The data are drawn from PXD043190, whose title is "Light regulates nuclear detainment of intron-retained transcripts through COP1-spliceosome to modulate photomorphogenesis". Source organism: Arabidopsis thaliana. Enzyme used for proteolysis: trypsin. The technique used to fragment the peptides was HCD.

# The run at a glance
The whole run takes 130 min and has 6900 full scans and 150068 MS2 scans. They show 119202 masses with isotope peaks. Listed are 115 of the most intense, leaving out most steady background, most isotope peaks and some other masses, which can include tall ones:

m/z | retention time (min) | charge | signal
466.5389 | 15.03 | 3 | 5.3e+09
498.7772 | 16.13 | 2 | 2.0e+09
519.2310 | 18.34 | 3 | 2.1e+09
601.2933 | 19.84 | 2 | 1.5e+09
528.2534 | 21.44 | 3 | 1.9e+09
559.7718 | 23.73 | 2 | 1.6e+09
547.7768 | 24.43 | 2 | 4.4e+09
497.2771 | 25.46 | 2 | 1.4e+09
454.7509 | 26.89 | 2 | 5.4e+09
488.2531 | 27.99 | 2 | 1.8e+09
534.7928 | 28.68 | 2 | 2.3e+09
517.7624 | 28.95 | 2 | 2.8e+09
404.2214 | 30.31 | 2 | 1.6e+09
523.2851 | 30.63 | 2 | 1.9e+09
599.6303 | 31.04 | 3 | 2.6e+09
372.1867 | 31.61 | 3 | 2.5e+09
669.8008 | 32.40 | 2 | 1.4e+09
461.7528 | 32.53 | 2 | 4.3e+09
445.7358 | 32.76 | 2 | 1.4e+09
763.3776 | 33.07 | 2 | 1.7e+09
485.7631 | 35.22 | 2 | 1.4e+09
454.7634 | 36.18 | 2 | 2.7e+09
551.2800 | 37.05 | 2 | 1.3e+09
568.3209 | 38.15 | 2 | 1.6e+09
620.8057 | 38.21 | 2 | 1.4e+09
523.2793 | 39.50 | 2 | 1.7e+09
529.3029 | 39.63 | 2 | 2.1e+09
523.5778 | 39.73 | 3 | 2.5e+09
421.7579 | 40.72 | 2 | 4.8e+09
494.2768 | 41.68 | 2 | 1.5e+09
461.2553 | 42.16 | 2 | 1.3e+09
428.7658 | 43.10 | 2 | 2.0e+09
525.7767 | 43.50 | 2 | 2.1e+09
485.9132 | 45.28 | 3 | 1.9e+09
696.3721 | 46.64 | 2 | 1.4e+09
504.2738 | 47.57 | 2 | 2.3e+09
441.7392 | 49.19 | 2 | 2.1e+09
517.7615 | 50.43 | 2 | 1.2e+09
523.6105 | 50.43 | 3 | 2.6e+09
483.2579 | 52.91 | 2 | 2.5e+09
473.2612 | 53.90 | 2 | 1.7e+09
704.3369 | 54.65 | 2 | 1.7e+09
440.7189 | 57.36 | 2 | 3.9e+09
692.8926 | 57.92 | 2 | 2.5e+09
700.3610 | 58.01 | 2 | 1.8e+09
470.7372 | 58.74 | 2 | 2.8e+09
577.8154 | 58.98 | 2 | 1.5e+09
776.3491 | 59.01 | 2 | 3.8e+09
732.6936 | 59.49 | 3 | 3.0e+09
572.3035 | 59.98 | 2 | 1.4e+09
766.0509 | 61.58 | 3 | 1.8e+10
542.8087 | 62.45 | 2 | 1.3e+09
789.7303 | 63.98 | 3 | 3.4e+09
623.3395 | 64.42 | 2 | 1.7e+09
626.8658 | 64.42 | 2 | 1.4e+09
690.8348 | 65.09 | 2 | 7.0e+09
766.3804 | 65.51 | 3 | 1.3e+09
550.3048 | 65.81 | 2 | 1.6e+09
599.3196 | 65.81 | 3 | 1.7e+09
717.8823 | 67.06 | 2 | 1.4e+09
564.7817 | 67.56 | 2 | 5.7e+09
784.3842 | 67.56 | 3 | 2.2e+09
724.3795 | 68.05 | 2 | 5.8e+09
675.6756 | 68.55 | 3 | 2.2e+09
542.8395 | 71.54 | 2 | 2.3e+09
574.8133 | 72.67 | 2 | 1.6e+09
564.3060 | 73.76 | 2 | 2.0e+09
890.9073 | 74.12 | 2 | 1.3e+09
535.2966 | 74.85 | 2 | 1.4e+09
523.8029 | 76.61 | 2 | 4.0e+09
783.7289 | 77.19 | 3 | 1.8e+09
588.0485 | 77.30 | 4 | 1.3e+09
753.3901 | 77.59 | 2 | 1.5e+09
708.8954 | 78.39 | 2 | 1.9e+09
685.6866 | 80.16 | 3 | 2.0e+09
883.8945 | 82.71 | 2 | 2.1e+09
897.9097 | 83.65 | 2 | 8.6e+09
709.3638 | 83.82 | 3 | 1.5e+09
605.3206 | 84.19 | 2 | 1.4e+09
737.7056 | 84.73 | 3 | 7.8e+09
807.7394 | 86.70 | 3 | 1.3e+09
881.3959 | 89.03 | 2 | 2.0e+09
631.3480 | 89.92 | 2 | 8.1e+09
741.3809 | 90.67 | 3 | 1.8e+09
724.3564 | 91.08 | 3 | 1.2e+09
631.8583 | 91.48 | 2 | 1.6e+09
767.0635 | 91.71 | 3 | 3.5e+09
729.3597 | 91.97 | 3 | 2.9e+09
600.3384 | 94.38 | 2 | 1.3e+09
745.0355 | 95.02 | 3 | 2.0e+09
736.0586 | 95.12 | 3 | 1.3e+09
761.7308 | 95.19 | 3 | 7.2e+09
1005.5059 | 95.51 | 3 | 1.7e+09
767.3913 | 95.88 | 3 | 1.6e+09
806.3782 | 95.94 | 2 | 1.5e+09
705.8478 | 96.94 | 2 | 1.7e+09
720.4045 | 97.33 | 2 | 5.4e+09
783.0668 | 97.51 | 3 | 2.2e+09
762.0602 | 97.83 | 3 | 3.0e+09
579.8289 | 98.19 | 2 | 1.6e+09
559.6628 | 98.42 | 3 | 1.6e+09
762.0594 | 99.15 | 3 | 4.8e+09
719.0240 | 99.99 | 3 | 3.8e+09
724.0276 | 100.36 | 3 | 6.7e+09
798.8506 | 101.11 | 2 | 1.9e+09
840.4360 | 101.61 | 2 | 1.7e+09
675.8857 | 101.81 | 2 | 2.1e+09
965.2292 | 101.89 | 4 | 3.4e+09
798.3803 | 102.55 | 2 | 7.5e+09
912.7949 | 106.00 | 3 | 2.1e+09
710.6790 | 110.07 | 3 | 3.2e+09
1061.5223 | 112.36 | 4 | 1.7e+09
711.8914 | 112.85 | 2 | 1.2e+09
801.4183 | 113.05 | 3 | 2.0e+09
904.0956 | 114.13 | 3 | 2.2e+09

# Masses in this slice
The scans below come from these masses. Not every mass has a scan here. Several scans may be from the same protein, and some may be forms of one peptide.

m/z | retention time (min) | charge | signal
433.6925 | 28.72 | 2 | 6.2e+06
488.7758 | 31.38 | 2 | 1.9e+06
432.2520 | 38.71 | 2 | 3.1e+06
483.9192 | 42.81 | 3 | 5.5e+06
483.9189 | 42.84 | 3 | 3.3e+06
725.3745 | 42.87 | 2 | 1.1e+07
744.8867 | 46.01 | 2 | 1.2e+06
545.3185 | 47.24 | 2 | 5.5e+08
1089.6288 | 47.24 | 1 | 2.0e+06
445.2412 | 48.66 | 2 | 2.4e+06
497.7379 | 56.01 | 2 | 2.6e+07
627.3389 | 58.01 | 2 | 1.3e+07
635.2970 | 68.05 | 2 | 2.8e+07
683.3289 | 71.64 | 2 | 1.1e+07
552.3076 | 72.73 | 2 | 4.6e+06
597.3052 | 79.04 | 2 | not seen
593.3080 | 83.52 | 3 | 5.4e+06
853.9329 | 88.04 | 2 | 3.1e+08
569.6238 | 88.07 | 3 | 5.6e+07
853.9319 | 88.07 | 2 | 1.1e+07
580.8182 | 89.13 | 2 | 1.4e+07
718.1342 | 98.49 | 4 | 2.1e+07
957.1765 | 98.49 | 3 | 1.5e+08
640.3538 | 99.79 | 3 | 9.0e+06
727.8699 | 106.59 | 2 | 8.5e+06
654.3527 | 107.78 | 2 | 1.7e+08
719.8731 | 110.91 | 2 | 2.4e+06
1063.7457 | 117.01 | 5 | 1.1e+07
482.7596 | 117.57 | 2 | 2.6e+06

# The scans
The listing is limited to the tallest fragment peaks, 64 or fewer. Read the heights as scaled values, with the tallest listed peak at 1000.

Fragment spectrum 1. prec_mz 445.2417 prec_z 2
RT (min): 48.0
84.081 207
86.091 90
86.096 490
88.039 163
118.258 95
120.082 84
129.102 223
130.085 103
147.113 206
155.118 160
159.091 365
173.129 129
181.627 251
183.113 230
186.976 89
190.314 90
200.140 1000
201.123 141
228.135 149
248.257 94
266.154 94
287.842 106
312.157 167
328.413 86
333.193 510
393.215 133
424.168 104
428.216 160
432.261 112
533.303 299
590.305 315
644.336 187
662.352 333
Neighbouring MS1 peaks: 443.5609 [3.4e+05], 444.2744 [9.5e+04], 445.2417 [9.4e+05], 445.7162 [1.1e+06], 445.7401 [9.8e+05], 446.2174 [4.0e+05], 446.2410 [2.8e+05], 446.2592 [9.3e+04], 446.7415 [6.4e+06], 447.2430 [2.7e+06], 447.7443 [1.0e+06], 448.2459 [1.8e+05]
Shortlist:
- NIETVWK	probable
Fragment ions: 84.08: imm(K-NH3) | 86.10: imm(L/I) | 129.10: y1-H2O | 130.09: y1-NH3 | 147.11: y1 | 159.09: imm(W) | 173.13: internal-TV-CO | 183.11: internal-TV-H2O | 200.14: a2 | 201.12: internal-TV | 228.14: b2 | 333.19: y2 | 432.26: y3 | 644.34: y5-H2O | 662.35: y5

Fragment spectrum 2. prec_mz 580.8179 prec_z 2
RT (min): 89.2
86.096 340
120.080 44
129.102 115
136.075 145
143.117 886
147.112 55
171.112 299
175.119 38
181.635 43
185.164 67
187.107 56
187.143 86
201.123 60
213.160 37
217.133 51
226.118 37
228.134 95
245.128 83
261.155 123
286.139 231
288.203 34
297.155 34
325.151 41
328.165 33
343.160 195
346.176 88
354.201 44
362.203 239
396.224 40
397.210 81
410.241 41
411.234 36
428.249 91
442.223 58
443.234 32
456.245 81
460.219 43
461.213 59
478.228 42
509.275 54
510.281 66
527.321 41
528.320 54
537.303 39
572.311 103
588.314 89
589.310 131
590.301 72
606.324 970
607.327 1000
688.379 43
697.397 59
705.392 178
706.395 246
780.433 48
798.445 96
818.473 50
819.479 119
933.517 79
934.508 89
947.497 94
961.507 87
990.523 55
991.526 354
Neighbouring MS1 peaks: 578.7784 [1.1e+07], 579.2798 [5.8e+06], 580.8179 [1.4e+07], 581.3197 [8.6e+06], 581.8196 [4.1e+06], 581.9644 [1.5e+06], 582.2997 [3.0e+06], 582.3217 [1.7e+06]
Shortlist:
- GLGDLVPFTNK	secure
Fragment ions: 86.10: imm(L/I) | 120.08: imm(F) | 129.10: y1-H2O | 143.12: a2 | 147.11: y1 | 171.11: b2 | 185.16: internal-LV-CO | 213.16: internal-LV | 217.13: internal-PF-CO | 228.13: b3 | 245.13: internal-PF | 261.16: y2 | 286.14: internal-LGD | 325.15: b4-H2O | 328.17: internal-PFT-H2O | 343.16: b4 | 346.18: internal-PFT | 362.20: y3 | 428.25: a5 | 456.25: b5 | 460.22: internal-PFTN | 509.28: y4 | 537.30: b6-H2O | 572.31: precursor-NH3++ | 588.31: y5-H2O | 606.32: y5 | 705.39: y6 | 818.47: y7 | 990.52: y9

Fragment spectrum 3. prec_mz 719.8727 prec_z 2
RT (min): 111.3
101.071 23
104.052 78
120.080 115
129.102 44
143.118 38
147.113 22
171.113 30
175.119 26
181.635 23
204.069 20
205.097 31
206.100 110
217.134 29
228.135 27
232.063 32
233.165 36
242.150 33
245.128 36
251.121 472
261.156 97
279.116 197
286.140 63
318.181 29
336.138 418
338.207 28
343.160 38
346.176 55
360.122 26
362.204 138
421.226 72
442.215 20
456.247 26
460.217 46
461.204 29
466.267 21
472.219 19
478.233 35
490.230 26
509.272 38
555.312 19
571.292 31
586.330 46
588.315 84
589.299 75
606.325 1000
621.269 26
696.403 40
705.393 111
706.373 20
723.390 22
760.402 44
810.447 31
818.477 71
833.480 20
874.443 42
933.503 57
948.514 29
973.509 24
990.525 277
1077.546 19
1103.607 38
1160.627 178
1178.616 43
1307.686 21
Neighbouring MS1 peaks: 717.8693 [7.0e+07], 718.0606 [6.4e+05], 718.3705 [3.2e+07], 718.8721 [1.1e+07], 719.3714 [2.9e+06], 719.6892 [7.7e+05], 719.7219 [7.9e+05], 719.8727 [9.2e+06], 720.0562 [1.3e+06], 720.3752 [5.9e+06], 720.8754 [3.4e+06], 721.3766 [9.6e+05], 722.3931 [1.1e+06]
Relative to scan 2, this peptide measures about 278.11 Da heavier. Shared peaks include scan 2's y1, y2, y3, y4, y5, y6, y7 and y9. Moved by the same mass: scan 2's b4 to 621.27 (b6 here).
Shortlist:
- MFGLGDLVPFTNK	secure
Fragment ions: 104.05: imm(M) | 120.08: imm(F) | 129.10: y1-H2O | 143.12: internal-GL-CO | 147.11: y1 | 171.11: internal-GL | 205.10: internal-FG | 217.13: internal-PF-CO | 228.14: internal-GLG | 245.13: internal-PF | 251.12: a2 | 261.16: y2 | 279.12: b2 | 286.14: internal-LGD | 318.18: internal-FGL | 336.14: b3 | 343.16: internal-GLGD | 346.18: internal-PFT | 362.20: y3 | 460.22: internal-PFTN | 509.27: y4 | 588.32: y5-H2O | 589.30: y5-NH3 | 606.33: y5 | 621.27: b6 | 705.39: y6 | 818.48: y7 | 933.50: y8 | 990.53: y9 | 1077.55: b10 | 1103.61: y10 | 1160.63: y11

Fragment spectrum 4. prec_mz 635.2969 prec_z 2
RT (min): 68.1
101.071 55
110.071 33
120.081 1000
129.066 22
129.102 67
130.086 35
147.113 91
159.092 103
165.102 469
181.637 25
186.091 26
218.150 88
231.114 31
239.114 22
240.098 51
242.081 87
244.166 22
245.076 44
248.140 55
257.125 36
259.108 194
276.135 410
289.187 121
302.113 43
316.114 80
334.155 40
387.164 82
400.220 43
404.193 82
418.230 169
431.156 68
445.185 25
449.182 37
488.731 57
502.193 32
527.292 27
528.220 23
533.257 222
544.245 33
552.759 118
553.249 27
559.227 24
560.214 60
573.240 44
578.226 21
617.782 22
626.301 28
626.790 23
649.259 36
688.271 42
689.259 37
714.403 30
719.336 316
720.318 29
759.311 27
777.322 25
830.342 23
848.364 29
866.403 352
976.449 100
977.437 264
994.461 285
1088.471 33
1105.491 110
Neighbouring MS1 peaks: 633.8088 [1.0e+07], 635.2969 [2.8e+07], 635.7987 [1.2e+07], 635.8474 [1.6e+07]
Shortlist:
- FQQFWDEAAK	secure
Fragment ions: 101.07: imm(Q) | 120.08: imm(F) | 129.10: y1-H2O | 130.09: y1-NH3 | 147.11: y1 | 159.09: imm(W) | 218.15: y2 | 245.08: internal-DE | 248.14: a2 | 257.13: internal-QQ | 259.11: b2-NH3 | 276.14: b2 | 289.19: y3 | 302.11: internal-WD | 316.11: internal-DEA | 334.16: internal-FW | 387.16: b3-NH3 | 400.22: y4-H2O | 404.19: b3 | 418.23: y4 | 431.16: internal-WDE | 449.18: internal-FWD | 488.73: y8-H2O++ | 502.19: internal-WDEA | 533.26: y5 | 552.76: y9-H2O++ | 553.25: y9-NH3++ | 578.23: internal-FWDE | 626.79: precursor-NH3++ | 719.34: y6 | 720.32: b5-NH3 | 866.40: y7 | 976.45: y8-H2O | 977.44: y8-NH3 | 994.46: y8

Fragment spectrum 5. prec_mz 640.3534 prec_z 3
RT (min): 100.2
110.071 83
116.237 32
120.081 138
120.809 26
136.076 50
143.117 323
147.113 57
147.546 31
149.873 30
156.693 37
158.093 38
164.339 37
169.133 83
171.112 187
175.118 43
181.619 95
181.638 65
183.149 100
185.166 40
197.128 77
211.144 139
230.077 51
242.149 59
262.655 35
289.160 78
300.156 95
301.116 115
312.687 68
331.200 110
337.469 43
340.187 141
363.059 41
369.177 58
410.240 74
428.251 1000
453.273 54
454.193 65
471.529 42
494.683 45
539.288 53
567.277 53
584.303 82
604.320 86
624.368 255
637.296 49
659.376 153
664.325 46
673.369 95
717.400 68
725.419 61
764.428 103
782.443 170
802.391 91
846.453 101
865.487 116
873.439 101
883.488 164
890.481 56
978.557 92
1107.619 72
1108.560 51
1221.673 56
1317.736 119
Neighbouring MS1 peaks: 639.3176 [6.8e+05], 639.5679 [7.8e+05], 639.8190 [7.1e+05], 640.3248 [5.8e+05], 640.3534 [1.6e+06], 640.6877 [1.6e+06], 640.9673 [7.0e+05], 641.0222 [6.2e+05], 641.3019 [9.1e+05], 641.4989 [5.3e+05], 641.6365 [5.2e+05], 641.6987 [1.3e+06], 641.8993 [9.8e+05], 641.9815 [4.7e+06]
Shortlist:
- GLANDLPLELTGTPVPPSK	secure
Fragment ions: 143.12: a2 | 147.11: y1 | 169.13: internal-PV-CO | 171.11: b2 | 183.15: internal-LP-CO | 197.13: internal-PV | 211.14: internal-LP | 230.08: internal-ND | 242.15: b3 | 301.12: internal-AND | 312.69: y6++ | 331.20: y3 | 340.19: internal-PLE | 410.24: y4-H2O | 428.25: y4 | 453.27: internal-LPLE | 454.19: b5-NH3 | 567.28: b6-NH3 | 584.30: b6 | 624.37: y6 | 659.38: y13-H2O++ | 664.33: b7-NH3 | 725.42: y7 | 764.43: y8-H2O | 782.44: y8 | 883.49: y9 | 978.56: y10-H2O | 1221.67: y12-NH3 | 1317.74: y13-H2O

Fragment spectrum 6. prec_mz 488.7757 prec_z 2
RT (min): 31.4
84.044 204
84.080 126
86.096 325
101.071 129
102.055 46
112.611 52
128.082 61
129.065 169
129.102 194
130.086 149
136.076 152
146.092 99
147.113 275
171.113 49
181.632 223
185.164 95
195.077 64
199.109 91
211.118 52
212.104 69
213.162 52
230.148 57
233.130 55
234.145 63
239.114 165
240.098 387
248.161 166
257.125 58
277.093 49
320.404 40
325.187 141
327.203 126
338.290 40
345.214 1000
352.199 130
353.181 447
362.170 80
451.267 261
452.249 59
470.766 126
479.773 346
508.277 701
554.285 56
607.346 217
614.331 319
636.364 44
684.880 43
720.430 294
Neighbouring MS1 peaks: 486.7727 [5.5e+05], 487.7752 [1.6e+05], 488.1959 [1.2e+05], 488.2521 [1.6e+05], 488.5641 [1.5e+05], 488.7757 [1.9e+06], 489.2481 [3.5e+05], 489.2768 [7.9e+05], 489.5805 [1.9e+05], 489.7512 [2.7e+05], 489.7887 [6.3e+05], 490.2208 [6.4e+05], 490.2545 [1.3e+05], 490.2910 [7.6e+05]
Shortlist:
- QQLVYPTK	secure
Fragment ions: 84.04: imm(Q-NH3) | 84.08: imm(K-NH3) | 86.10: imm(L/I) | 101.07: a1 | 129.10: y1-H2O | 130.09: y1-NH3 | 136.08: imm(Y) | 147.11: y1 | 171.11: internal-PT-CO | 185.16: internal-LV-CO | 199.11: internal-PT | 213.16: internal-LV | 230.15: y2-H2O | 239.11: b2-H2O | 240.10: b2-NH3 | 248.16: y2 | 257.13: b2 | 327.20: y3-H2O | 345.21: y3 | 352.20: b3-H2O | 353.18: b3-NH3 | 362.17: internal-YPT | 451.27: b4-H2O | 452.25: b4-NH3 | 479.77: precursor-H2O++ | 508.28: y4 | 607.35: y5 | 614.33: b5-H2O | 720.43: y6

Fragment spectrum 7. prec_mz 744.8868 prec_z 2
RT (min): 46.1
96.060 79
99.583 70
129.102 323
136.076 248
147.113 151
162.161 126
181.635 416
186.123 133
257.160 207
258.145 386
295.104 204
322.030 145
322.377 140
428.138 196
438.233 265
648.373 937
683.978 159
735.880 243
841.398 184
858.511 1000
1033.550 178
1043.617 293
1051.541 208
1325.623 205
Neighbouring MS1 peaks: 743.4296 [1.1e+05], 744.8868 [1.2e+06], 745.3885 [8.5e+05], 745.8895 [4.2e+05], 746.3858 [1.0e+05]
Shortlist:
- ESNDGKPLPLYQK	probable
Fragment ions: 129.10: y1-H2O | 136.08: imm(Y) | 147.11: y1 | 186.12: internal-GK | 257.16: y2-H2O | 258.15: y2-NH3 | 428.14: b4-H2O | 438.23: y3 | 648.37: y5 | 735.88: precursor-H2O++ | 841.40: b8 | 858.51: y7 | 1033.55: b10-H2O | 1043.62: y9 | 1051.54: b10 | 1325.62: b12-NH3

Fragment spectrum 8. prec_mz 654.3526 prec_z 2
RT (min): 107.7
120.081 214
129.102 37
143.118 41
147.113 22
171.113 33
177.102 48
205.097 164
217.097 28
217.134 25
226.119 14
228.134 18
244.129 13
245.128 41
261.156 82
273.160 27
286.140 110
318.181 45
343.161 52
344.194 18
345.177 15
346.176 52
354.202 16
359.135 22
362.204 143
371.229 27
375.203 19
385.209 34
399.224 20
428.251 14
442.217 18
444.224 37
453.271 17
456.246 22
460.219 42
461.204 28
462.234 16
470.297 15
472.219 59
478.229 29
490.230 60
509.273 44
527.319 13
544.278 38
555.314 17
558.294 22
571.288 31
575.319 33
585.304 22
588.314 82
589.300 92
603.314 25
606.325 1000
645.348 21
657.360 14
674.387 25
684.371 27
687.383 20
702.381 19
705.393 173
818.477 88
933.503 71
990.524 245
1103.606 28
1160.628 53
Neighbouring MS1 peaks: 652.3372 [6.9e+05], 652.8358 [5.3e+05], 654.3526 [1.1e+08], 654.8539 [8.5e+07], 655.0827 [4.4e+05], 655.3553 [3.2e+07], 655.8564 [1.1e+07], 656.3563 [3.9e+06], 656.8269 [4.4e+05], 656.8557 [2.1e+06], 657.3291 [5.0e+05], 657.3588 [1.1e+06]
Against scan 3, this peptide measures about 131.04 Da lighter. Recurring here: that scan's y4, y5, y6, y7, y8, y9, y10 and y11. Shifted by that mass: scan 3's b3 to 205.10 (b2 here), b6 to 490.23 (b5 here).
Shortlist:
- FGLGDLVPFTNK	secure
Fragment ions: 120.08: imm(F) | 129.10: y1-H2O | 143.12: internal-GL-CO | 147.11: y1 | 171.11: internal-GL | 177.10: a2 | 205.10: b2 | 217.13: internal-PF-CO | 228.13: internal-GLG | 244.13: y2-NH3 | 245.13: internal-PF | 261.16: y2 | 286.14: internal-LGD | 318.18: b3 | 343.16: internal-GLGD | 344.19: y3-H2O | 345.18: y3-NH3 | 346.18: internal-PFT | 362.20: y3 | 375.20: b4 | 385.21: internal-GDLV | 399.22: internal-LGDL | 460.22: internal-PFTN | 462.23: a5 | 472.22: b5-H2O | 490.23: b5 | 509.27: y4 | 575.32: a6 | 585.30: b6-H2O | 588.31: y5-H2O | 589.30: y5-NH3 | 603.31: b6 | 606.33: y5 | 645.35: precursor-H2O++ | 674.39: a7 | 684.37: b7-H2O | 687.38: y6-H2O | 702.38: b7 | 705.39: y6 | 818.48: y7 | 933.50: y8 | 990.52: y9 | 1103.61: y10 | 1160.63: y11

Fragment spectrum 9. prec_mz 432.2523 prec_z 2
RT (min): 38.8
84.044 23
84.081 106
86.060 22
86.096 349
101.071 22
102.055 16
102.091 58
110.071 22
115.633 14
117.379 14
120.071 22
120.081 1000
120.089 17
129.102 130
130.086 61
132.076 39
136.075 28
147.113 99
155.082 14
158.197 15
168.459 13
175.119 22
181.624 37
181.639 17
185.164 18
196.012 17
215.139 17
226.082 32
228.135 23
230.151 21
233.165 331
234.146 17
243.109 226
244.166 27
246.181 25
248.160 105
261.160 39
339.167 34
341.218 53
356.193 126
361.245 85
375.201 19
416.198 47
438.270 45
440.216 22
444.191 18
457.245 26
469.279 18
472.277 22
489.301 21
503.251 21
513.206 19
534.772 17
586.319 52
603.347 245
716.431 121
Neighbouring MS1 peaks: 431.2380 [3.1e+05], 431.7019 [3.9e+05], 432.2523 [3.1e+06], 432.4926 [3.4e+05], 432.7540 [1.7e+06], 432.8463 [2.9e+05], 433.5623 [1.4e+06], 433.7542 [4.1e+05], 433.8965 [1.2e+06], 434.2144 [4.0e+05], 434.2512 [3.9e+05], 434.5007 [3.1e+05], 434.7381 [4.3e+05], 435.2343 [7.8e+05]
Shortlist:
- FLNQITK	secure
Fragment ions: 84.04: imm(Q-NH3) | 84.08: imm(K-NH3) | 86.10: imm(L/I) | 101.07: imm(Q) | 120.08: imm(F) | 129.10: y1-H2O | 130.09: y1-NH3 | 147.11: y1 | 215.14: internal-IT | 228.14: internal-LN | 230.15: y2-H2O | 233.17: a2 | 243.11: internal-NQ | 248.16: y2 | 261.16: b2 | 356.19: internal-LNQ | 361.25: y3 | 375.20: b3 | 469.28: internal-LNQI | 472.28: y4-NH3 | 489.30: y4 | 586.32: y5-NH3 | 603.35: y5 | 716.43: y6

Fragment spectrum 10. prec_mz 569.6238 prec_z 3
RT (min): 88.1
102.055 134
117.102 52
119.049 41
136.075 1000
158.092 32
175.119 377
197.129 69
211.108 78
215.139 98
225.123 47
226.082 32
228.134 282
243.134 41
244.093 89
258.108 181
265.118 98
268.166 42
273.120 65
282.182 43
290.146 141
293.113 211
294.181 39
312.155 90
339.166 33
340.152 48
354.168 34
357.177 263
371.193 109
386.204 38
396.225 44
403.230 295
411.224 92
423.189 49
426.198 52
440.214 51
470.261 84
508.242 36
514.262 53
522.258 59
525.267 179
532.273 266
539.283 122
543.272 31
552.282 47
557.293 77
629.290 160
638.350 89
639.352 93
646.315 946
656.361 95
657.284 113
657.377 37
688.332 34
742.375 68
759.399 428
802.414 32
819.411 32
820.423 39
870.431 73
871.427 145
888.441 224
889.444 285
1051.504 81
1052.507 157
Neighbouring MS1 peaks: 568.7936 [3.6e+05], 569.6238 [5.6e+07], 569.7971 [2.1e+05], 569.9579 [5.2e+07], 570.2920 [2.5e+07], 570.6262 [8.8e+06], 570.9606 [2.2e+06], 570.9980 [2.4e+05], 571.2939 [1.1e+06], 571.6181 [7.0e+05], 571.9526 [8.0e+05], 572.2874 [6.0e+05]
Shortlist:
- VQELSVYEINELDR	secure
Fragment ions: 102.06: imm(E) | 136.08: imm(Y) | 158.09: y1-NH3 | 175.12: y1 | 211.11: b2-NH3 | 215.14: internal-EL-CO | 225.12: internal-EL-H2O | 226.08: internal-NE-H2O | 228.13: b2 | 243.13: internal-EL | 244.09: internal-NE | 258.11: internal-QE | 265.12: internal-YE-CO | 273.12: y2-NH3 | 290.15: y2 | 293.11: internal-YE | 339.17: b3-H2O | 340.15: b3-NH3 | 357.18: b3 | 371.19: internal-QEL | 386.20: y3-NH3 | 403.23: y3 | 470.26: b4 | 514.26: y4-H2O | 532.27: y4 | 539.28: b5-H2O | 557.29: b5 | 629.29: y5-NH3 | 638.35: b6-H2O | 646.32: y5 | 656.36: b6 | 742.38: y6-NH3 | 759.40: y6 | 870.43: y7-H2O | 888.44: y7 | 1051.50: y8

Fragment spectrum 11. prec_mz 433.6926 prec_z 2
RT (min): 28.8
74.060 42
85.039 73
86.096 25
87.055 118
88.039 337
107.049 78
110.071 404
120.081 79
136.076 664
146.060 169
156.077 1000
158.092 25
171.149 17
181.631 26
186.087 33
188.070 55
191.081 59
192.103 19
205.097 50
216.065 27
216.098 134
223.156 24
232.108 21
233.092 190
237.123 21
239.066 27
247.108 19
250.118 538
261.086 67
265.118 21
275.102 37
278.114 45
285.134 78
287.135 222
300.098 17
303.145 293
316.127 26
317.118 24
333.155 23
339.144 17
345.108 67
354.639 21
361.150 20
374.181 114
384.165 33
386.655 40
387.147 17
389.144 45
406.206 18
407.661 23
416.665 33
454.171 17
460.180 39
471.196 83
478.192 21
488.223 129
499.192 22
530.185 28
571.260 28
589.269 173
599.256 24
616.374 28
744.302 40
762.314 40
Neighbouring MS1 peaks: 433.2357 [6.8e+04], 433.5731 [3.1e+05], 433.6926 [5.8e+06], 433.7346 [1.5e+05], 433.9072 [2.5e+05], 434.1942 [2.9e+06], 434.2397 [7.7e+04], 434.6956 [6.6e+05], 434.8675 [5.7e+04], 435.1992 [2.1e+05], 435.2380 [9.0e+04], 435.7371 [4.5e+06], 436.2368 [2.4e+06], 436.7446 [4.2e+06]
Shortlist:
- NYTNAFH	secure
Fragment ions: 74.06: imm(T) | 87.06: a1 | 110.07: imm(H) | 120.08: imm(F) | 136.08: imm(Y) | 156.08: y1 | 158.09: internal-NA-CO | 186.09: internal-NA | 216.10: internal-TN | 237.12: internal-YT-CO | 247.11: internal-YT-H2O | 250.12: a2 | 261.09: b2-NH3 | 265.12: internal-YT | 278.11: b2 | 285.13: y2-H2O | 287.14: internal-TNA | 303.15: y2 | 333.16: internal-NAF | 361.15: b3-H2O | 374.18: y3 | 471.20: y4-NH3 | 488.22: y4 | 571.26: y5-H2O | 589.27: y5

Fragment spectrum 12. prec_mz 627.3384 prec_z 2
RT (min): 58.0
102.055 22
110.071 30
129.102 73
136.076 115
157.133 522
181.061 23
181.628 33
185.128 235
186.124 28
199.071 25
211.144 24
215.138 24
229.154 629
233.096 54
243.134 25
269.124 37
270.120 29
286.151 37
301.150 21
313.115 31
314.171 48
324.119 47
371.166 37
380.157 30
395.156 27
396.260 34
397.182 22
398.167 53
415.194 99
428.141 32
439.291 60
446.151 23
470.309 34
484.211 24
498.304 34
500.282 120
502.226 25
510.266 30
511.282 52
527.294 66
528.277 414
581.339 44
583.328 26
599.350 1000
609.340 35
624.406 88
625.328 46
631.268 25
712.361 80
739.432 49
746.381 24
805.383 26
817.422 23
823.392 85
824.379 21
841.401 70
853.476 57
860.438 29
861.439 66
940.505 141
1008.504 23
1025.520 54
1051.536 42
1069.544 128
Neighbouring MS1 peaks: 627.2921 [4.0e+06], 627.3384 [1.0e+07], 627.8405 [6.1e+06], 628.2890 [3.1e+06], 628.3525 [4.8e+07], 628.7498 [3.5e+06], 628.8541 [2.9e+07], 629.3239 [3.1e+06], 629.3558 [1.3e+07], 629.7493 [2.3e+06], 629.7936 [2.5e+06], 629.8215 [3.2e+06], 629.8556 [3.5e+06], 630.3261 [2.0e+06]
Shortlist:
- AIESNDGKPLPL	secure
Fragment ions: 102.06: imm(E) | 157.13: a2 | 185.13: b2 | 211.14: y2-H2O | 229.15: y2 | 301.15: internal-DGK | 314.17: b3 | 396.26: internal-GKPL | 415.19: internal-NDGK | 439.29: y4 | 446.15: internal-ESND | 624.41: y6 | 739.43: y7 | 853.48: y8 | 940.51: y9 | 1008.50: b10-NH3 | 1025.52: b10 | 1051.54: y10-H2O | 1069.54: y10

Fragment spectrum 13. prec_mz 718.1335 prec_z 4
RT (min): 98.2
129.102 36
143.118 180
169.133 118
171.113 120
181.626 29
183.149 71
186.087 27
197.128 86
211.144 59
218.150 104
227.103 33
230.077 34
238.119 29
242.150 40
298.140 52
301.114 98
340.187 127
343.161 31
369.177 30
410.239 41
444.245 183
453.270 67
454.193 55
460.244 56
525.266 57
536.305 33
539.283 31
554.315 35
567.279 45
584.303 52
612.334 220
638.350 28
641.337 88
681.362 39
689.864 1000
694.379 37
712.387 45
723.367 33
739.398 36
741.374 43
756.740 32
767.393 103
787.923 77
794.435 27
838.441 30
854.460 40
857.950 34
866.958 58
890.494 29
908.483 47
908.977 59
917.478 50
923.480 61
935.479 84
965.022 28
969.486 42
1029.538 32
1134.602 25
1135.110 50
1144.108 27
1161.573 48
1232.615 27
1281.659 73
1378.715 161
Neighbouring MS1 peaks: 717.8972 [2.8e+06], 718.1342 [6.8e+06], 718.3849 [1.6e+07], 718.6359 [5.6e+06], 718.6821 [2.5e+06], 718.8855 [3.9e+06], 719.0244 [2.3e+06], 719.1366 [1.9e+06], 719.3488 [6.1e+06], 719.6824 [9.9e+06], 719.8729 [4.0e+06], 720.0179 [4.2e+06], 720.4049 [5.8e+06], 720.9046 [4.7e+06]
Against scan 5, this peptide measures about 950.47 Da heavier. Shared peaks include that scan's b2, b3 and b6. Moved by the same mass, divided by the ion's charge: that scan's y3 to 1281.66 (y12 here), y4 to 1378.72 (y13 here), y6++ to 787.92 (y15++ here).
Shortlist:
- GLANDLPLELTGTPVPPSKDIEPAPEAK	secure
Fragment ions: 129.10: y1-H2O | 143.12: a2 | 169.13: internal-PV-CO | 171.11: b2 | 183.15: internal-LP-CO | 186.09: internal-AN | 197.13: internal-PV | 211.14: internal-LP | 218.15: y2 | 227.10: internal-EP | 230.08: internal-ND | 242.15: b3 | 298.14: internal-EPA | 301.11: internal-AND | 340.19: internal-PLE | 343.16: internal-NDL | 369.18: internal-APEA | 410.24: internal-PPSK | 444.25: y4 | 453.27: internal-LPLE | 454.19: b5-NH3 | 460.24: y13+++ | 525.27: internal-PPSKD | 554.32: internal-PLELT | 567.28: b6-NH3 | 584.30: b6 | 612.33: y6 | 638.35: internal-PPSKDI | 641.34: y12++ | 681.36: b7 | 689.86: y13++ | 723.37: y7-H2O | 739.40: y14++ | 741.37: y7 | 787.92: y15++ | 794.44: b8 | 838.44: y16++ | 854.46: y8 | 857.95: y17-H2O++ | 866.96: y17++ | 908.48: y18-H2O++ | 908.98: y18-NH3++ | 917.48: y18++ | 923.48: b9 | 965.02: y19-H2O++ | 969.49: y9 | 1029.54: y20-H2O++ | 1134.60: y22-H2O++ | 1135.11: y22-NH3++ | 1281.66: y12 | 1378.72: y13

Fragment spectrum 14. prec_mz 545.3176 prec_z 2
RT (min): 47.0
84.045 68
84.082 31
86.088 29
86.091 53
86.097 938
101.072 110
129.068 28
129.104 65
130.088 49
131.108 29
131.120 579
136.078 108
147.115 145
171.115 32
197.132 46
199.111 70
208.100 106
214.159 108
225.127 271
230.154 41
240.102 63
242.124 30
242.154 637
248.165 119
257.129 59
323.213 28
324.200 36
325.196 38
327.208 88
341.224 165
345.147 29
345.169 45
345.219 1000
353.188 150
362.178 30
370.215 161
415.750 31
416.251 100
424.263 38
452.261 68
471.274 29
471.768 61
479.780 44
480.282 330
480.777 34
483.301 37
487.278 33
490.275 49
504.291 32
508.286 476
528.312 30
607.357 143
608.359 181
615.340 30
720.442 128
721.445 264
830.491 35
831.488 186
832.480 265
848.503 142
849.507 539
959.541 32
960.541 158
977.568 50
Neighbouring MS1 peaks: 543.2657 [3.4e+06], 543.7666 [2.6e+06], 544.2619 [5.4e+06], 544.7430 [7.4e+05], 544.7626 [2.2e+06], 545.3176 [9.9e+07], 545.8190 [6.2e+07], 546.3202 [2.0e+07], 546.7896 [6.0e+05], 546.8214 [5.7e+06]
Relative to scan 6, the neutral mass is about 113.08 Da heavier. Recurring here: that scan's y1, y2, y3, y4, y5 and y6. Shifted by that mass: that scan's b2 to 370.22 (b3 here).
Shortlist:
- LQQLVYPTK	secure
Fragment ions: 84.05: imm(Q-NH3) | 84.08: imm(K-NH3) | 86.10: imm(L/I) | 101.07: imm(Q) | 129.10: y1-H2O | 130.09: y1-NH3 | 136.08: imm(Y) | 147.12: y1 | 171.12: internal-PT-CO | 199.11: internal-PT | 214.16: a2 | 225.13: b2-NH3 | 230.15: y2-H2O | 242.15: b2 | 248.17: y2 | 257.13: internal-QQ | 327.21: y3-H2O | 341.22: internal-QLV | 345.22: y3 | 353.19: b3-NH3 | 362.18: internal-YPT | 370.22: b3 | 415.75: y7-H2O++ | 479.78: y8-H2O++ | 483.30: b4 | 490.28: y4-H2O | 504.29: internal-QLVY | 508.29: y4 | 607.36: y5 | 720.44: y6 | 830.49: y7-H2O | 848.50: y7 | 959.54: y8-NH3

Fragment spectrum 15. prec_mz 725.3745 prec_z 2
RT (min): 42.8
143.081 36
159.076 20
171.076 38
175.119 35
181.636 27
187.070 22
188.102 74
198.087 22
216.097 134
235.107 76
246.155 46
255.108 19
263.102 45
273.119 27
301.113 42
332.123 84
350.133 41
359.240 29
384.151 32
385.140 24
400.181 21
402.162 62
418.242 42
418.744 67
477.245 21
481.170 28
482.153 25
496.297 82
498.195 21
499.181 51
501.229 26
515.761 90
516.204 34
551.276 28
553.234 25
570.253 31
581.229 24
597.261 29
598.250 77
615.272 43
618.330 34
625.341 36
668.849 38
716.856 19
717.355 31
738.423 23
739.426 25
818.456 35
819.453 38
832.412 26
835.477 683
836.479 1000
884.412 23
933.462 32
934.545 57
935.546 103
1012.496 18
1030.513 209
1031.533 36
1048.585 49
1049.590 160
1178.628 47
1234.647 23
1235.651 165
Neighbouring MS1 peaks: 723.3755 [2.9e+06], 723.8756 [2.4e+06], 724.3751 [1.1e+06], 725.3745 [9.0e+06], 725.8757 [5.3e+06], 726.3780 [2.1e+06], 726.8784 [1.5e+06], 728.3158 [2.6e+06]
Shortlist:
- NTGENVPLEHIAR	secure
Fragment ions: 175.12: y1 | 188.10: a2 | 198.09: b2-H2O | 216.10: b2 | 246.16: y2 | 255.11: b3-H2O | 273.12: b3 | 301.11: internal-GEN | 359.24: y3 | 384.15: b4-H2O | 400.18: internal-GENV | 402.16: b4 | 418.24: y7++ | 477.25: internal-PLEH | 496.30: y4 | 498.20: b5-H2O | 499.18: b5-NH3 | 516.20: b5 | 597.26: b6-H2O | 598.25: b6-NH3 | 615.27: b6 | 625.34: y5 | 716.86: precursor-NH3++ | 717.36: precursor-NH3++ iso1 | 738.42: y6 | 818.46: y7-NH3 | 835.48: y7 | 934.55: y8 | 1048.59: y9 | 1234.65: y11

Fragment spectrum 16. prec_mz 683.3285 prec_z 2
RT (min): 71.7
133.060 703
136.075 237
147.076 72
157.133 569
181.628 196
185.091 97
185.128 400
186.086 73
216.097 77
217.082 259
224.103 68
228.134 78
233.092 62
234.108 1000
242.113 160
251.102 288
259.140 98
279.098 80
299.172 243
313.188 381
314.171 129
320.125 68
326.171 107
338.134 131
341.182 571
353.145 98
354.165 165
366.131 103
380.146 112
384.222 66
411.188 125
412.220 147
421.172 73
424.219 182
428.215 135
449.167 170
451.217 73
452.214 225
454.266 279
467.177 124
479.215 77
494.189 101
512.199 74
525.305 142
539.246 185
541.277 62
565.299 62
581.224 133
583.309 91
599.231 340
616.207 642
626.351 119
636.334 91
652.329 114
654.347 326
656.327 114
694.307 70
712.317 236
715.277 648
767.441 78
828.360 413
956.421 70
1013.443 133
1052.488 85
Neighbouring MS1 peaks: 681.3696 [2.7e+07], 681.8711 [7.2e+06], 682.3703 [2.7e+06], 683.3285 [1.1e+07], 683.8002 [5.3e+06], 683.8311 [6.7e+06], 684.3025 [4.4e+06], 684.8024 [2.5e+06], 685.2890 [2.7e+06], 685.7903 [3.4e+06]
Shortlist:
- ALEPSGVISN(deam)YTN	secure
Fragment ions: 133.06: y1 | 136.08: imm(Y) | 157.13: a2 | 185.13: b2 | 216.10: y2-H2O | 217.08: y2-NH3 | 224.10: internal-PSG-H2O | 234.11: y2 | 242.11: internal-PSG | 314.17: b3 | 341.18: internal-PSGV | 366.13: internal-SN(deam)Y | 380.15: y3-NH3 | 454.27: internal-PSGVI | 467.18: internal-SN(deam)YT | 479.22: internal-ISN(deam)Y | 494.19: y4-H2O | 512.20: y4 | 581.22: y5-H2O | 599.23: y5 | 626.35: a7 | 636.33: b7-H2O | 654.35: b7 | 694.31: y6-H2O | 712.32: y6 | 1052.49: y10

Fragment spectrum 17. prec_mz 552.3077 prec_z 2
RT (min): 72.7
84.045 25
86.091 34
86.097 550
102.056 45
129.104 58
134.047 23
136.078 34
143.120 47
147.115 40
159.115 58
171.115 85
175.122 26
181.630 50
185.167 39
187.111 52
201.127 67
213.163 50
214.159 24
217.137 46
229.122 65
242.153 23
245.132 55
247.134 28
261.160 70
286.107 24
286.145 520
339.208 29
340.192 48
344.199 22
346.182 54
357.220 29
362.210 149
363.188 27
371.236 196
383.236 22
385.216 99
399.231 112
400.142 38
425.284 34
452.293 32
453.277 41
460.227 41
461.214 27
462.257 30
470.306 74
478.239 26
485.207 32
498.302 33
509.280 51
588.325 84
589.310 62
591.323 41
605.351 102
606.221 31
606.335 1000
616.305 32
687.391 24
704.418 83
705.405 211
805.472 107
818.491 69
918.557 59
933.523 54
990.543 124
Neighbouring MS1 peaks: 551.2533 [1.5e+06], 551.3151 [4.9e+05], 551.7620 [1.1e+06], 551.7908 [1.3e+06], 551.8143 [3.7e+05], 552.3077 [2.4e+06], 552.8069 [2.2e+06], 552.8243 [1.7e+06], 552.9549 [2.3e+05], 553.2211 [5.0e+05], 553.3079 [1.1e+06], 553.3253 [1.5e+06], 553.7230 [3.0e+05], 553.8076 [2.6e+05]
Against scan 2, this peptide measures about 57.02 Da lighter. The peaks in common include that scan's y1, y2, y3, y4, y5, y6, y7 and y9. Shifted by that mass: scan 2's b3 to 171.12 (b2 here), b4 to 286.15 (b3 here), b5 to 399.23 (b4 here).
Shortlist:
- LGDLVPFTNK	secure
Fragment ions: 86.10: imm(L/I) | 129.10: y1-H2O | 143.12: a2 | 147.12: y1 | 171.12: b2 | 185.17: internal-LV-CO | 201.13: internal-DL-CO | 213.16: internal-LV | 217.14: internal-PF-CO | 229.12: internal-DL | 245.13: internal-PF | 261.16: y2 | 286.15: b3 | 344.20: y3-H2O | 346.18: internal-PFT | 362.21: y3 | 371.24: a4 | 385.22: internal-GDLV | 399.23: b4 | 460.23: internal-PFTN | 470.31: a5 | 498.30: b5 | 509.28: y4 | 588.33: y5-H2O | 589.31: y5-NH3 | 606.34: y5 | 687.39: y6-H2O | 705.41: y6 | 818.49: y7 | 933.52: y8 | 990.54: y9

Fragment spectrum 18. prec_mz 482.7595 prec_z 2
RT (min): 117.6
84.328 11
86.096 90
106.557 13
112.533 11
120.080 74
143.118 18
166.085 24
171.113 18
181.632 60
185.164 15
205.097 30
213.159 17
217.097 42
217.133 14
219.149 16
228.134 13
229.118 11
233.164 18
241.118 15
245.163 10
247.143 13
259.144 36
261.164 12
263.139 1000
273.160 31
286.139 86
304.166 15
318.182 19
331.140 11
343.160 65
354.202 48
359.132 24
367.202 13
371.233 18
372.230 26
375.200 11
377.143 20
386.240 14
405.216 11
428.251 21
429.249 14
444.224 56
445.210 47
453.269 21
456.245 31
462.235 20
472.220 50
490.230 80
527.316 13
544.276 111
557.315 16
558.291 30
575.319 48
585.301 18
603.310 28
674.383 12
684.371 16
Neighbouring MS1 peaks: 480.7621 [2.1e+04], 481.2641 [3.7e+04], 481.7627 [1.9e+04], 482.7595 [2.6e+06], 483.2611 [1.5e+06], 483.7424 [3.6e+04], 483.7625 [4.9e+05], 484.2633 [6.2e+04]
Relative to scan 8, the neutral mass is about 343.19 Da lighter. The peaks in common include that scan's b2, b3, b4, b5 and b6. Moved by the same mass: that scan's y4 to 166.09 (y1 here), y5 to 263.14 (y2 here).
Shortlist:
- FGLGDLVPF	secure
Fragment ions: 86.10: imm(L/I) | 120.08: imm(F) | 143.12: internal-GL-CO | 166.09: y1 | 171.11: internal-GL | 185.16: internal-LV-CO | 205.10: b2 | 213.16: internal-LV | 228.13: internal-GLG | 229.12: internal-DL | 263.14: y2 | 286.14: internal-LGD | 318.18: b3 | 343.16: internal-GLGD | 375.20: b4 | 462.24: a5 | 472.22: b5-H2O | 490.23: b5 | 575.32: a6 | 585.30: b6-H2O | 603.31: b6 | 684.37: b7-H2O

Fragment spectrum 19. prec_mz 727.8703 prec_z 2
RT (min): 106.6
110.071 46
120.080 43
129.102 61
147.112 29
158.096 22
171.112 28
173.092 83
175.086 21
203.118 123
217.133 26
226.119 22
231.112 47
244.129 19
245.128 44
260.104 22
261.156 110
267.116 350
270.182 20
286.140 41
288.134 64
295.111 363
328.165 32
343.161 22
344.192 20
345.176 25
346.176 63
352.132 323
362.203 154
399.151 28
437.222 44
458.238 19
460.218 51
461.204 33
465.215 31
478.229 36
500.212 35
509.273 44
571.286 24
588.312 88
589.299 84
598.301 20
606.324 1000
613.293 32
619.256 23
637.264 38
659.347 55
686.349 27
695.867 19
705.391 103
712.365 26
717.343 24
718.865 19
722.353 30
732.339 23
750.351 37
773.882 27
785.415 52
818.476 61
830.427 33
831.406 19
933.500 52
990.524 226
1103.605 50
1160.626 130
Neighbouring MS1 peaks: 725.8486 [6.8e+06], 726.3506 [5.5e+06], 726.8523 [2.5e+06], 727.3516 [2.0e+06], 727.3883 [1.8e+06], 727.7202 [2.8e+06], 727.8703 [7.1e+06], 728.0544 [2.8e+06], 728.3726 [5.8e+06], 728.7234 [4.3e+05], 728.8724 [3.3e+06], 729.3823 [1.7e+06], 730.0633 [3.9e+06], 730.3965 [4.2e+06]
Against scan 3, this peptide measures about 16.00 Da heavier. The peaks in common include scan 3's y4, y5, y6, y7, y8, y9, y10 and y11. Shifted by that mass: that scan's b2 to 295.11, b3 to 352.13, b6 to 637.26.
Shortlist:
- M(ox)FGLGDLVPFTNK	secure
Fragment ions: 120.08: imm(F) | 129.10: y1-H2O | 147.11: y1 | 171.11: internal-GL | 217.13: internal-PF-CO | 231.11: b2-CH4SO | 244.13: y2-NH3 | 245.13: internal-PF | 261.16: y2 | 267.12: a2 | 286.14: internal-LGD | 288.13: b3-CH4SO | 295.11: b2 | 328.17: internal-PFT-H2O | 343.16: internal-GLGD | 344.19: y3-H2O | 345.18: y3-NH3 | 346.18: internal-PFT | 352.13: b3 | 362.20: y3 | 437.22: a4 | 458.24: b5-CH4SO | 460.22: internal-PFTN | 465.22: b4 | 509.27: y4 | 588.31: y5-H2O | 589.30: y5-NH3 | 606.32: y5 | 619.26: b6-H2O | 637.26: b6 | 686.35: b7-CH4SO | 695.87: precursor-CH4SO++ | 705.39: y6 | 718.87: precursor-H2O++ | 722.35: a7 | 732.34: b7-H2O | 750.35: b7 | 785.42: b8-CH4SO | 818.48: y7 | 831.41: b8-H2O | 933.50: y8 | 990.52: y9 | 1103.61: y10 | 1160.63: y11

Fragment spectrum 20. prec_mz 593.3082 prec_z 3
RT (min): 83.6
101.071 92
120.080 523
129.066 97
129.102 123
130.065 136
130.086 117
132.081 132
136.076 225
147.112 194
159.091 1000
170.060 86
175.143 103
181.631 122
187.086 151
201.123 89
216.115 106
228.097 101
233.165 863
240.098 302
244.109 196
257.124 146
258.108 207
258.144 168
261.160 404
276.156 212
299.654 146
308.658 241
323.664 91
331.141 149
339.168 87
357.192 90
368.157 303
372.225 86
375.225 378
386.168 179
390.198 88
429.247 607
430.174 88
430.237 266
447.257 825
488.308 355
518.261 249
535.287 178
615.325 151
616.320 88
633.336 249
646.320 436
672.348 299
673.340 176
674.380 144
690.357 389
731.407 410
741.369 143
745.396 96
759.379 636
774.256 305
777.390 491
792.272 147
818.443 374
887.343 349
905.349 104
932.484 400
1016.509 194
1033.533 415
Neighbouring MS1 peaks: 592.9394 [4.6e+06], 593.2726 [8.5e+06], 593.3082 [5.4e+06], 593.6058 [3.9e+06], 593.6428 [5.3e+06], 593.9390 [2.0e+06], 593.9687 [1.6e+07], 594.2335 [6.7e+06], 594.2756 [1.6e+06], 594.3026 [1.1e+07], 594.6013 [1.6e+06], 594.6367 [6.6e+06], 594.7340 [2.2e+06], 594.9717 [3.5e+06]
Shortlist:
- FIEQQVTNSGWIVEK	secure
Fragment ions: 101.07: imm(Q) | 120.08: imm(F) | 129.10: y1-H2O | 130.09: y1-NH3 | 147.11: y1 | 159.09: imm(W) | 201.12: internal-VT | 216.12: internal-GW-CO | 233.17: a2 | 240.10: internal-EQ-H2O | 244.11: internal-GW | 257.12: internal-QQ | 258.11: internal-EQ | 258.14: y2-H2O | 261.16: b2 | 276.16: y2 | 331.14: internal-SGW | 357.19: internal-GWI | 368.16: internal-EQQ-H2O | 375.23: y3 | 386.17: internal-EQQ | 390.20: b3 | 488.31: y4 | 518.26: b4 | 646.32: b5 | 674.38: y5 | 731.41: y6 | 745.40: b6 | 759.38: y13++ | 818.44: y7 | 932.48: y8 | 1016.51: y9-NH3 | 1033.53: y9

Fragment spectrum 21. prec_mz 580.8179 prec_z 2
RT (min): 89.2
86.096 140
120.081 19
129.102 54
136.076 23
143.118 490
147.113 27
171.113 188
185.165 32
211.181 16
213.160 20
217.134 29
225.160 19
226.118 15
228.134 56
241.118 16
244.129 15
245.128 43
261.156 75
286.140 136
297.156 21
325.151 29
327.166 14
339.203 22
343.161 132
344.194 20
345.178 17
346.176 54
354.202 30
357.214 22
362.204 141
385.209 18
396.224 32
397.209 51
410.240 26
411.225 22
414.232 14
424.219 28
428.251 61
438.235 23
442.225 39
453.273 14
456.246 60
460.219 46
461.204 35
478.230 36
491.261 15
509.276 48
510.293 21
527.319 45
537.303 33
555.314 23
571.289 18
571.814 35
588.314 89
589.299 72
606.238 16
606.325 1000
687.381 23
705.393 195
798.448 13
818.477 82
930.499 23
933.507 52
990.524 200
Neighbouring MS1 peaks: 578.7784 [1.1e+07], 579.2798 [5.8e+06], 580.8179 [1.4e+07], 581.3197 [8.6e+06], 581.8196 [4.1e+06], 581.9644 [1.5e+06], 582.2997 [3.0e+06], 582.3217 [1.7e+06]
Same precursor as scan 2 and at about the same time. Recurring here: that scan's y1, y2, y3, y4, y5, y6, y7 and y9.
Shortlist:
- GLGDLVPFTNK	secure
Fragment ions: 86.10: imm(L/I) | 120.08: imm(F) | 129.10: y1-H2O | 143.12: a2 | 147.11: y1 | 171.11: b2 | 185.17: internal-LV-CO | 213.16: internal-LV | 217.13: internal-PF-CO | 228.13: b3 | 244.13: y2-NH3 | 245.13: internal-PF | 261.16: y2 | 286.14: internal-LGD | 325.15: b4-H2O | 343.16: b4 | 344.19: y3-H2O | 345.18: y3-NH3 | 346.18: internal-PFT | 362.20: y3 | 385.21: internal-GDLV | 428.25: a5 | 438.24: b5-H2O | 456.25: b5 | 460.22: internal-PFTN | 491.26: y4-H2O | 509.28: y4 | 527.32: a6 | 537.30: b6-H2O | 555.31: b6 | 571.81: precursor-H2O++ | 588.31: y5-H2O | 589.30: y5-NH3 | 606.33: y5 | 687.38: y6-H2O | 705.39: y6 | 818.48: y7 | 933.51: y8 | 990.52: y9

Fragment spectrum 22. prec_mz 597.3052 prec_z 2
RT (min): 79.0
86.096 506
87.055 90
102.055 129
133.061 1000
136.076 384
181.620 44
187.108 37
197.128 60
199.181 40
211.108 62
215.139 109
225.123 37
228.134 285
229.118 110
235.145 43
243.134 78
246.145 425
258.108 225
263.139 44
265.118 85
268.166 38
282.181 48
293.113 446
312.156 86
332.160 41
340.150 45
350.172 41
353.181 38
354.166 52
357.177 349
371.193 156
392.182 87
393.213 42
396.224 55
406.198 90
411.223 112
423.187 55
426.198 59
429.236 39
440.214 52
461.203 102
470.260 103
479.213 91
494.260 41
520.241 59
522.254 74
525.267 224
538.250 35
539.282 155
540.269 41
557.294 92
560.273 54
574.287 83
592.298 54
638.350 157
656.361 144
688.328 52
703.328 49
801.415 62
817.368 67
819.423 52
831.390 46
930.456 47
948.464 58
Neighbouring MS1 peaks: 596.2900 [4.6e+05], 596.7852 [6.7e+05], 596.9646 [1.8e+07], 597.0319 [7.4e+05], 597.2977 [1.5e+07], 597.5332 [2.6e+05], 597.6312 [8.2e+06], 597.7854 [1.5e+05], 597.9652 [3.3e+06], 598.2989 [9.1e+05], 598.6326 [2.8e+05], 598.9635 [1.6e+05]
Against scan 10, this peptide measures about 513.25 Da lighter. Recurring here: scan 10's b2, b3, b4, b5 and b6. Shifted by that mass: scan 10's y5 to 133.06 (y1 here), y6 to 246.15 (y2 here), y8 to 538.25 (y4 here).
Shortlist:
- VQELSVYEIN	secure
Fragment ions: 86.10: imm(L/I) | 87.06: imm(N) | 102.06: imm(E) | 133.06: y1 | 136.08: imm(Y) | 187.11: internal-SV | 211.11: b2-NH3 | 215.14: internal-EL-CO | 225.12: internal-EL-H2O | 228.13: b2 | 229.12: y2-NH3 | 235.15: internal-VY-CO | 243.13: internal-EL | 246.15: y2 | 258.11: internal-QE | 263.14: internal-VY | 265.12: internal-YE-CO | 293.11: internal-YE | 332.16: internal-SVY-H2O | 340.15: b3-NH3 | 350.17: internal-SVY | 353.18: internal-QEL-H2O | 357.18: b3 | 371.19: internal-QEL | 392.18: internal-VYE | 406.20: internal-YEI | 429.24: internal-ELSV | 470.26: b4 | 479.21: internal-SVYE | 520.24: y4-H2O | 538.25: y4 | 539.28: b5-H2O | 540.27: b5-NH3 | 557.29: b5 | 638.35: b6-H2O | 656.36: b6 | 801.42: b7-H2O | 819.42: b7 | 930.46: b8-H2O | 948.46: b8

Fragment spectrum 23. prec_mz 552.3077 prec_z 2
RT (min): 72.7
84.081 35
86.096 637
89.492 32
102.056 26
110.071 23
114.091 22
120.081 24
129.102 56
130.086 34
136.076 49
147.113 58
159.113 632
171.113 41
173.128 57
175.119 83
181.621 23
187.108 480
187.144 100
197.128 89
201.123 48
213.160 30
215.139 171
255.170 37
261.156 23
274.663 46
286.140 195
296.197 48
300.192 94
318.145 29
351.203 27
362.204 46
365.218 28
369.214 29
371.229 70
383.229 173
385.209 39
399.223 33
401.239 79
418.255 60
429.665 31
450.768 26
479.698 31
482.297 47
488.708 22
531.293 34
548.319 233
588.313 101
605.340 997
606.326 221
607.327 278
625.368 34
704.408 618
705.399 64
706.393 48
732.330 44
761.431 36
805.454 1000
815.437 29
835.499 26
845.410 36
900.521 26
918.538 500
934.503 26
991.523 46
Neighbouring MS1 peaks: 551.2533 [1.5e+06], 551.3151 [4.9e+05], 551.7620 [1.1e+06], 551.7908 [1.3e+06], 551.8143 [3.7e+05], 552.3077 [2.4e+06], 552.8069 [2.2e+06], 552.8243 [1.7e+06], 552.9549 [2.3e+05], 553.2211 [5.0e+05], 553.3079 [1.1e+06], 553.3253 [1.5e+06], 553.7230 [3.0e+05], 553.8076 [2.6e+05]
The same precursor as scan 17 and at about the same time. Shared peaks include that scan's b2, b3, b4, y1, y2, y3, y5 and y6.
Shortlist:
- LGDLVPFTNK	probable
Fragment ions: 84.08: imm(K-NH3) | 86.10: imm(L/I) | 120.08: imm(F) | 129.10: y1-H2O | 130.09: y1-NH3 | 147.11: y1 | 171.11: b2 | 261.16: y2 | 286.14: b3 | 362.20: y3 | 371.23: a4 | 399.22: b4 | 588.31: y5-H2O | 606.33: y5 | 705.40: y6

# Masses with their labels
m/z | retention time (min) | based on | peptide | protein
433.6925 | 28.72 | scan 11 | NYTNAFH | DTC
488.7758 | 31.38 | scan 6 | QQLVYPTK | AOC2 (or a close relative)
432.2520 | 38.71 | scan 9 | FLNQITK | DTC
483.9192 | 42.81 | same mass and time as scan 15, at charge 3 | NTGENVPLEHIAR | TIF3K1
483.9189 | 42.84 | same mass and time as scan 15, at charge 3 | NTGENVPLEHIAR | TIF3K1
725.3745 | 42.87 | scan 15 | NTGENVPLEHIAR | TIF3K1
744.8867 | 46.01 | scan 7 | ESNDGKPLPLYQK | DTC
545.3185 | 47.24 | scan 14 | LQQLVYPTK | AOC2 (or a close relative)
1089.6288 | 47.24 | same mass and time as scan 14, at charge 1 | LQQLVYPTK | AOC2 (or a close relative)
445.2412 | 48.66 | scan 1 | NIETVWK | At2g44200/F6E13.34 (O64855)
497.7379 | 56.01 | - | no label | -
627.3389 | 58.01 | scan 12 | AIESNDGKPLPL | DTC
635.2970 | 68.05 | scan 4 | FQQFWDEAAK | TIF3K1
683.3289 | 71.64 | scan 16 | ALEPSGVISN(deam)YTN | AOC2
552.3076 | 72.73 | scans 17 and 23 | LGDLVPFTNK | AOC2 (or a close relative)
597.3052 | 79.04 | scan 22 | VQELSVYEIN | AOC2 (or a close relative)
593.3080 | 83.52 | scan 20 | FIEQQVTNSGWIVEK | TIF3K1
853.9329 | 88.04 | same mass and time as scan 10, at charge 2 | VQELSVYEINELDR | AOC2
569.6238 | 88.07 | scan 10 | VQELSVYEINELDR | AOC2
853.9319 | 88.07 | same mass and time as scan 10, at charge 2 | VQELSVYEINELDR | AOC2
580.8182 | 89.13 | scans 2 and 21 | GLGDLVPFTNK | AOC2 (or a close relative)
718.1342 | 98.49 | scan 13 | GLANDLPLELTGTPVPPSKDIEPAPEAK | AOC2
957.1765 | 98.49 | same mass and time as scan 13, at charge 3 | GLANDLPLELTGTPVPPSKDIEPAPEAK | AOC2
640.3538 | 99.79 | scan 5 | GLANDLPLELTGTPVPPSK | AOC2
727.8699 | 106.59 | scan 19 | M(ox)FGLGDLVPFTNK | AOC2
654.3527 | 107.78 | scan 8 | FGLGDLVPFTNK | AOC2 (or a close relative)
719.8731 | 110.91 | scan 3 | MFGLGDLVPFTNK | AOC2
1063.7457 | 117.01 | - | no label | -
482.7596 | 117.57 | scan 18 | FGLGDLVPF | AOC2 (or a close relative)

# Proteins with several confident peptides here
- Scans 2, 3, 5, 6, 8, 10, 13, 14, 16, 17, 18, 19, 21, 22 and 23: 12 peptides of Allene oxide cyclase 2, chloroplastic (AOC2, Q9LS02). These scans cover residues 81-94, 107-119, 196-204 and 213-253 of its 253 residues. 7 of the peptides could also come from a close relative.
- Scans 4, 15 and 20: 3 peptides of Eukaryotic translation initiation factor 3 subunit K (TIF3K1, Q9SZA3). These scans cover residues 116-125, 174-188 and 208-220 of its 226 residues.
- Scans 7, 9, 11 and 12: 4 peptides of Mitochondrial dicarboxylate/tricarboxylate transporter DTC (DTC, Q9C5M0). These scans cover residues 94-108, 146-152 and 285-291 of its 298 residues.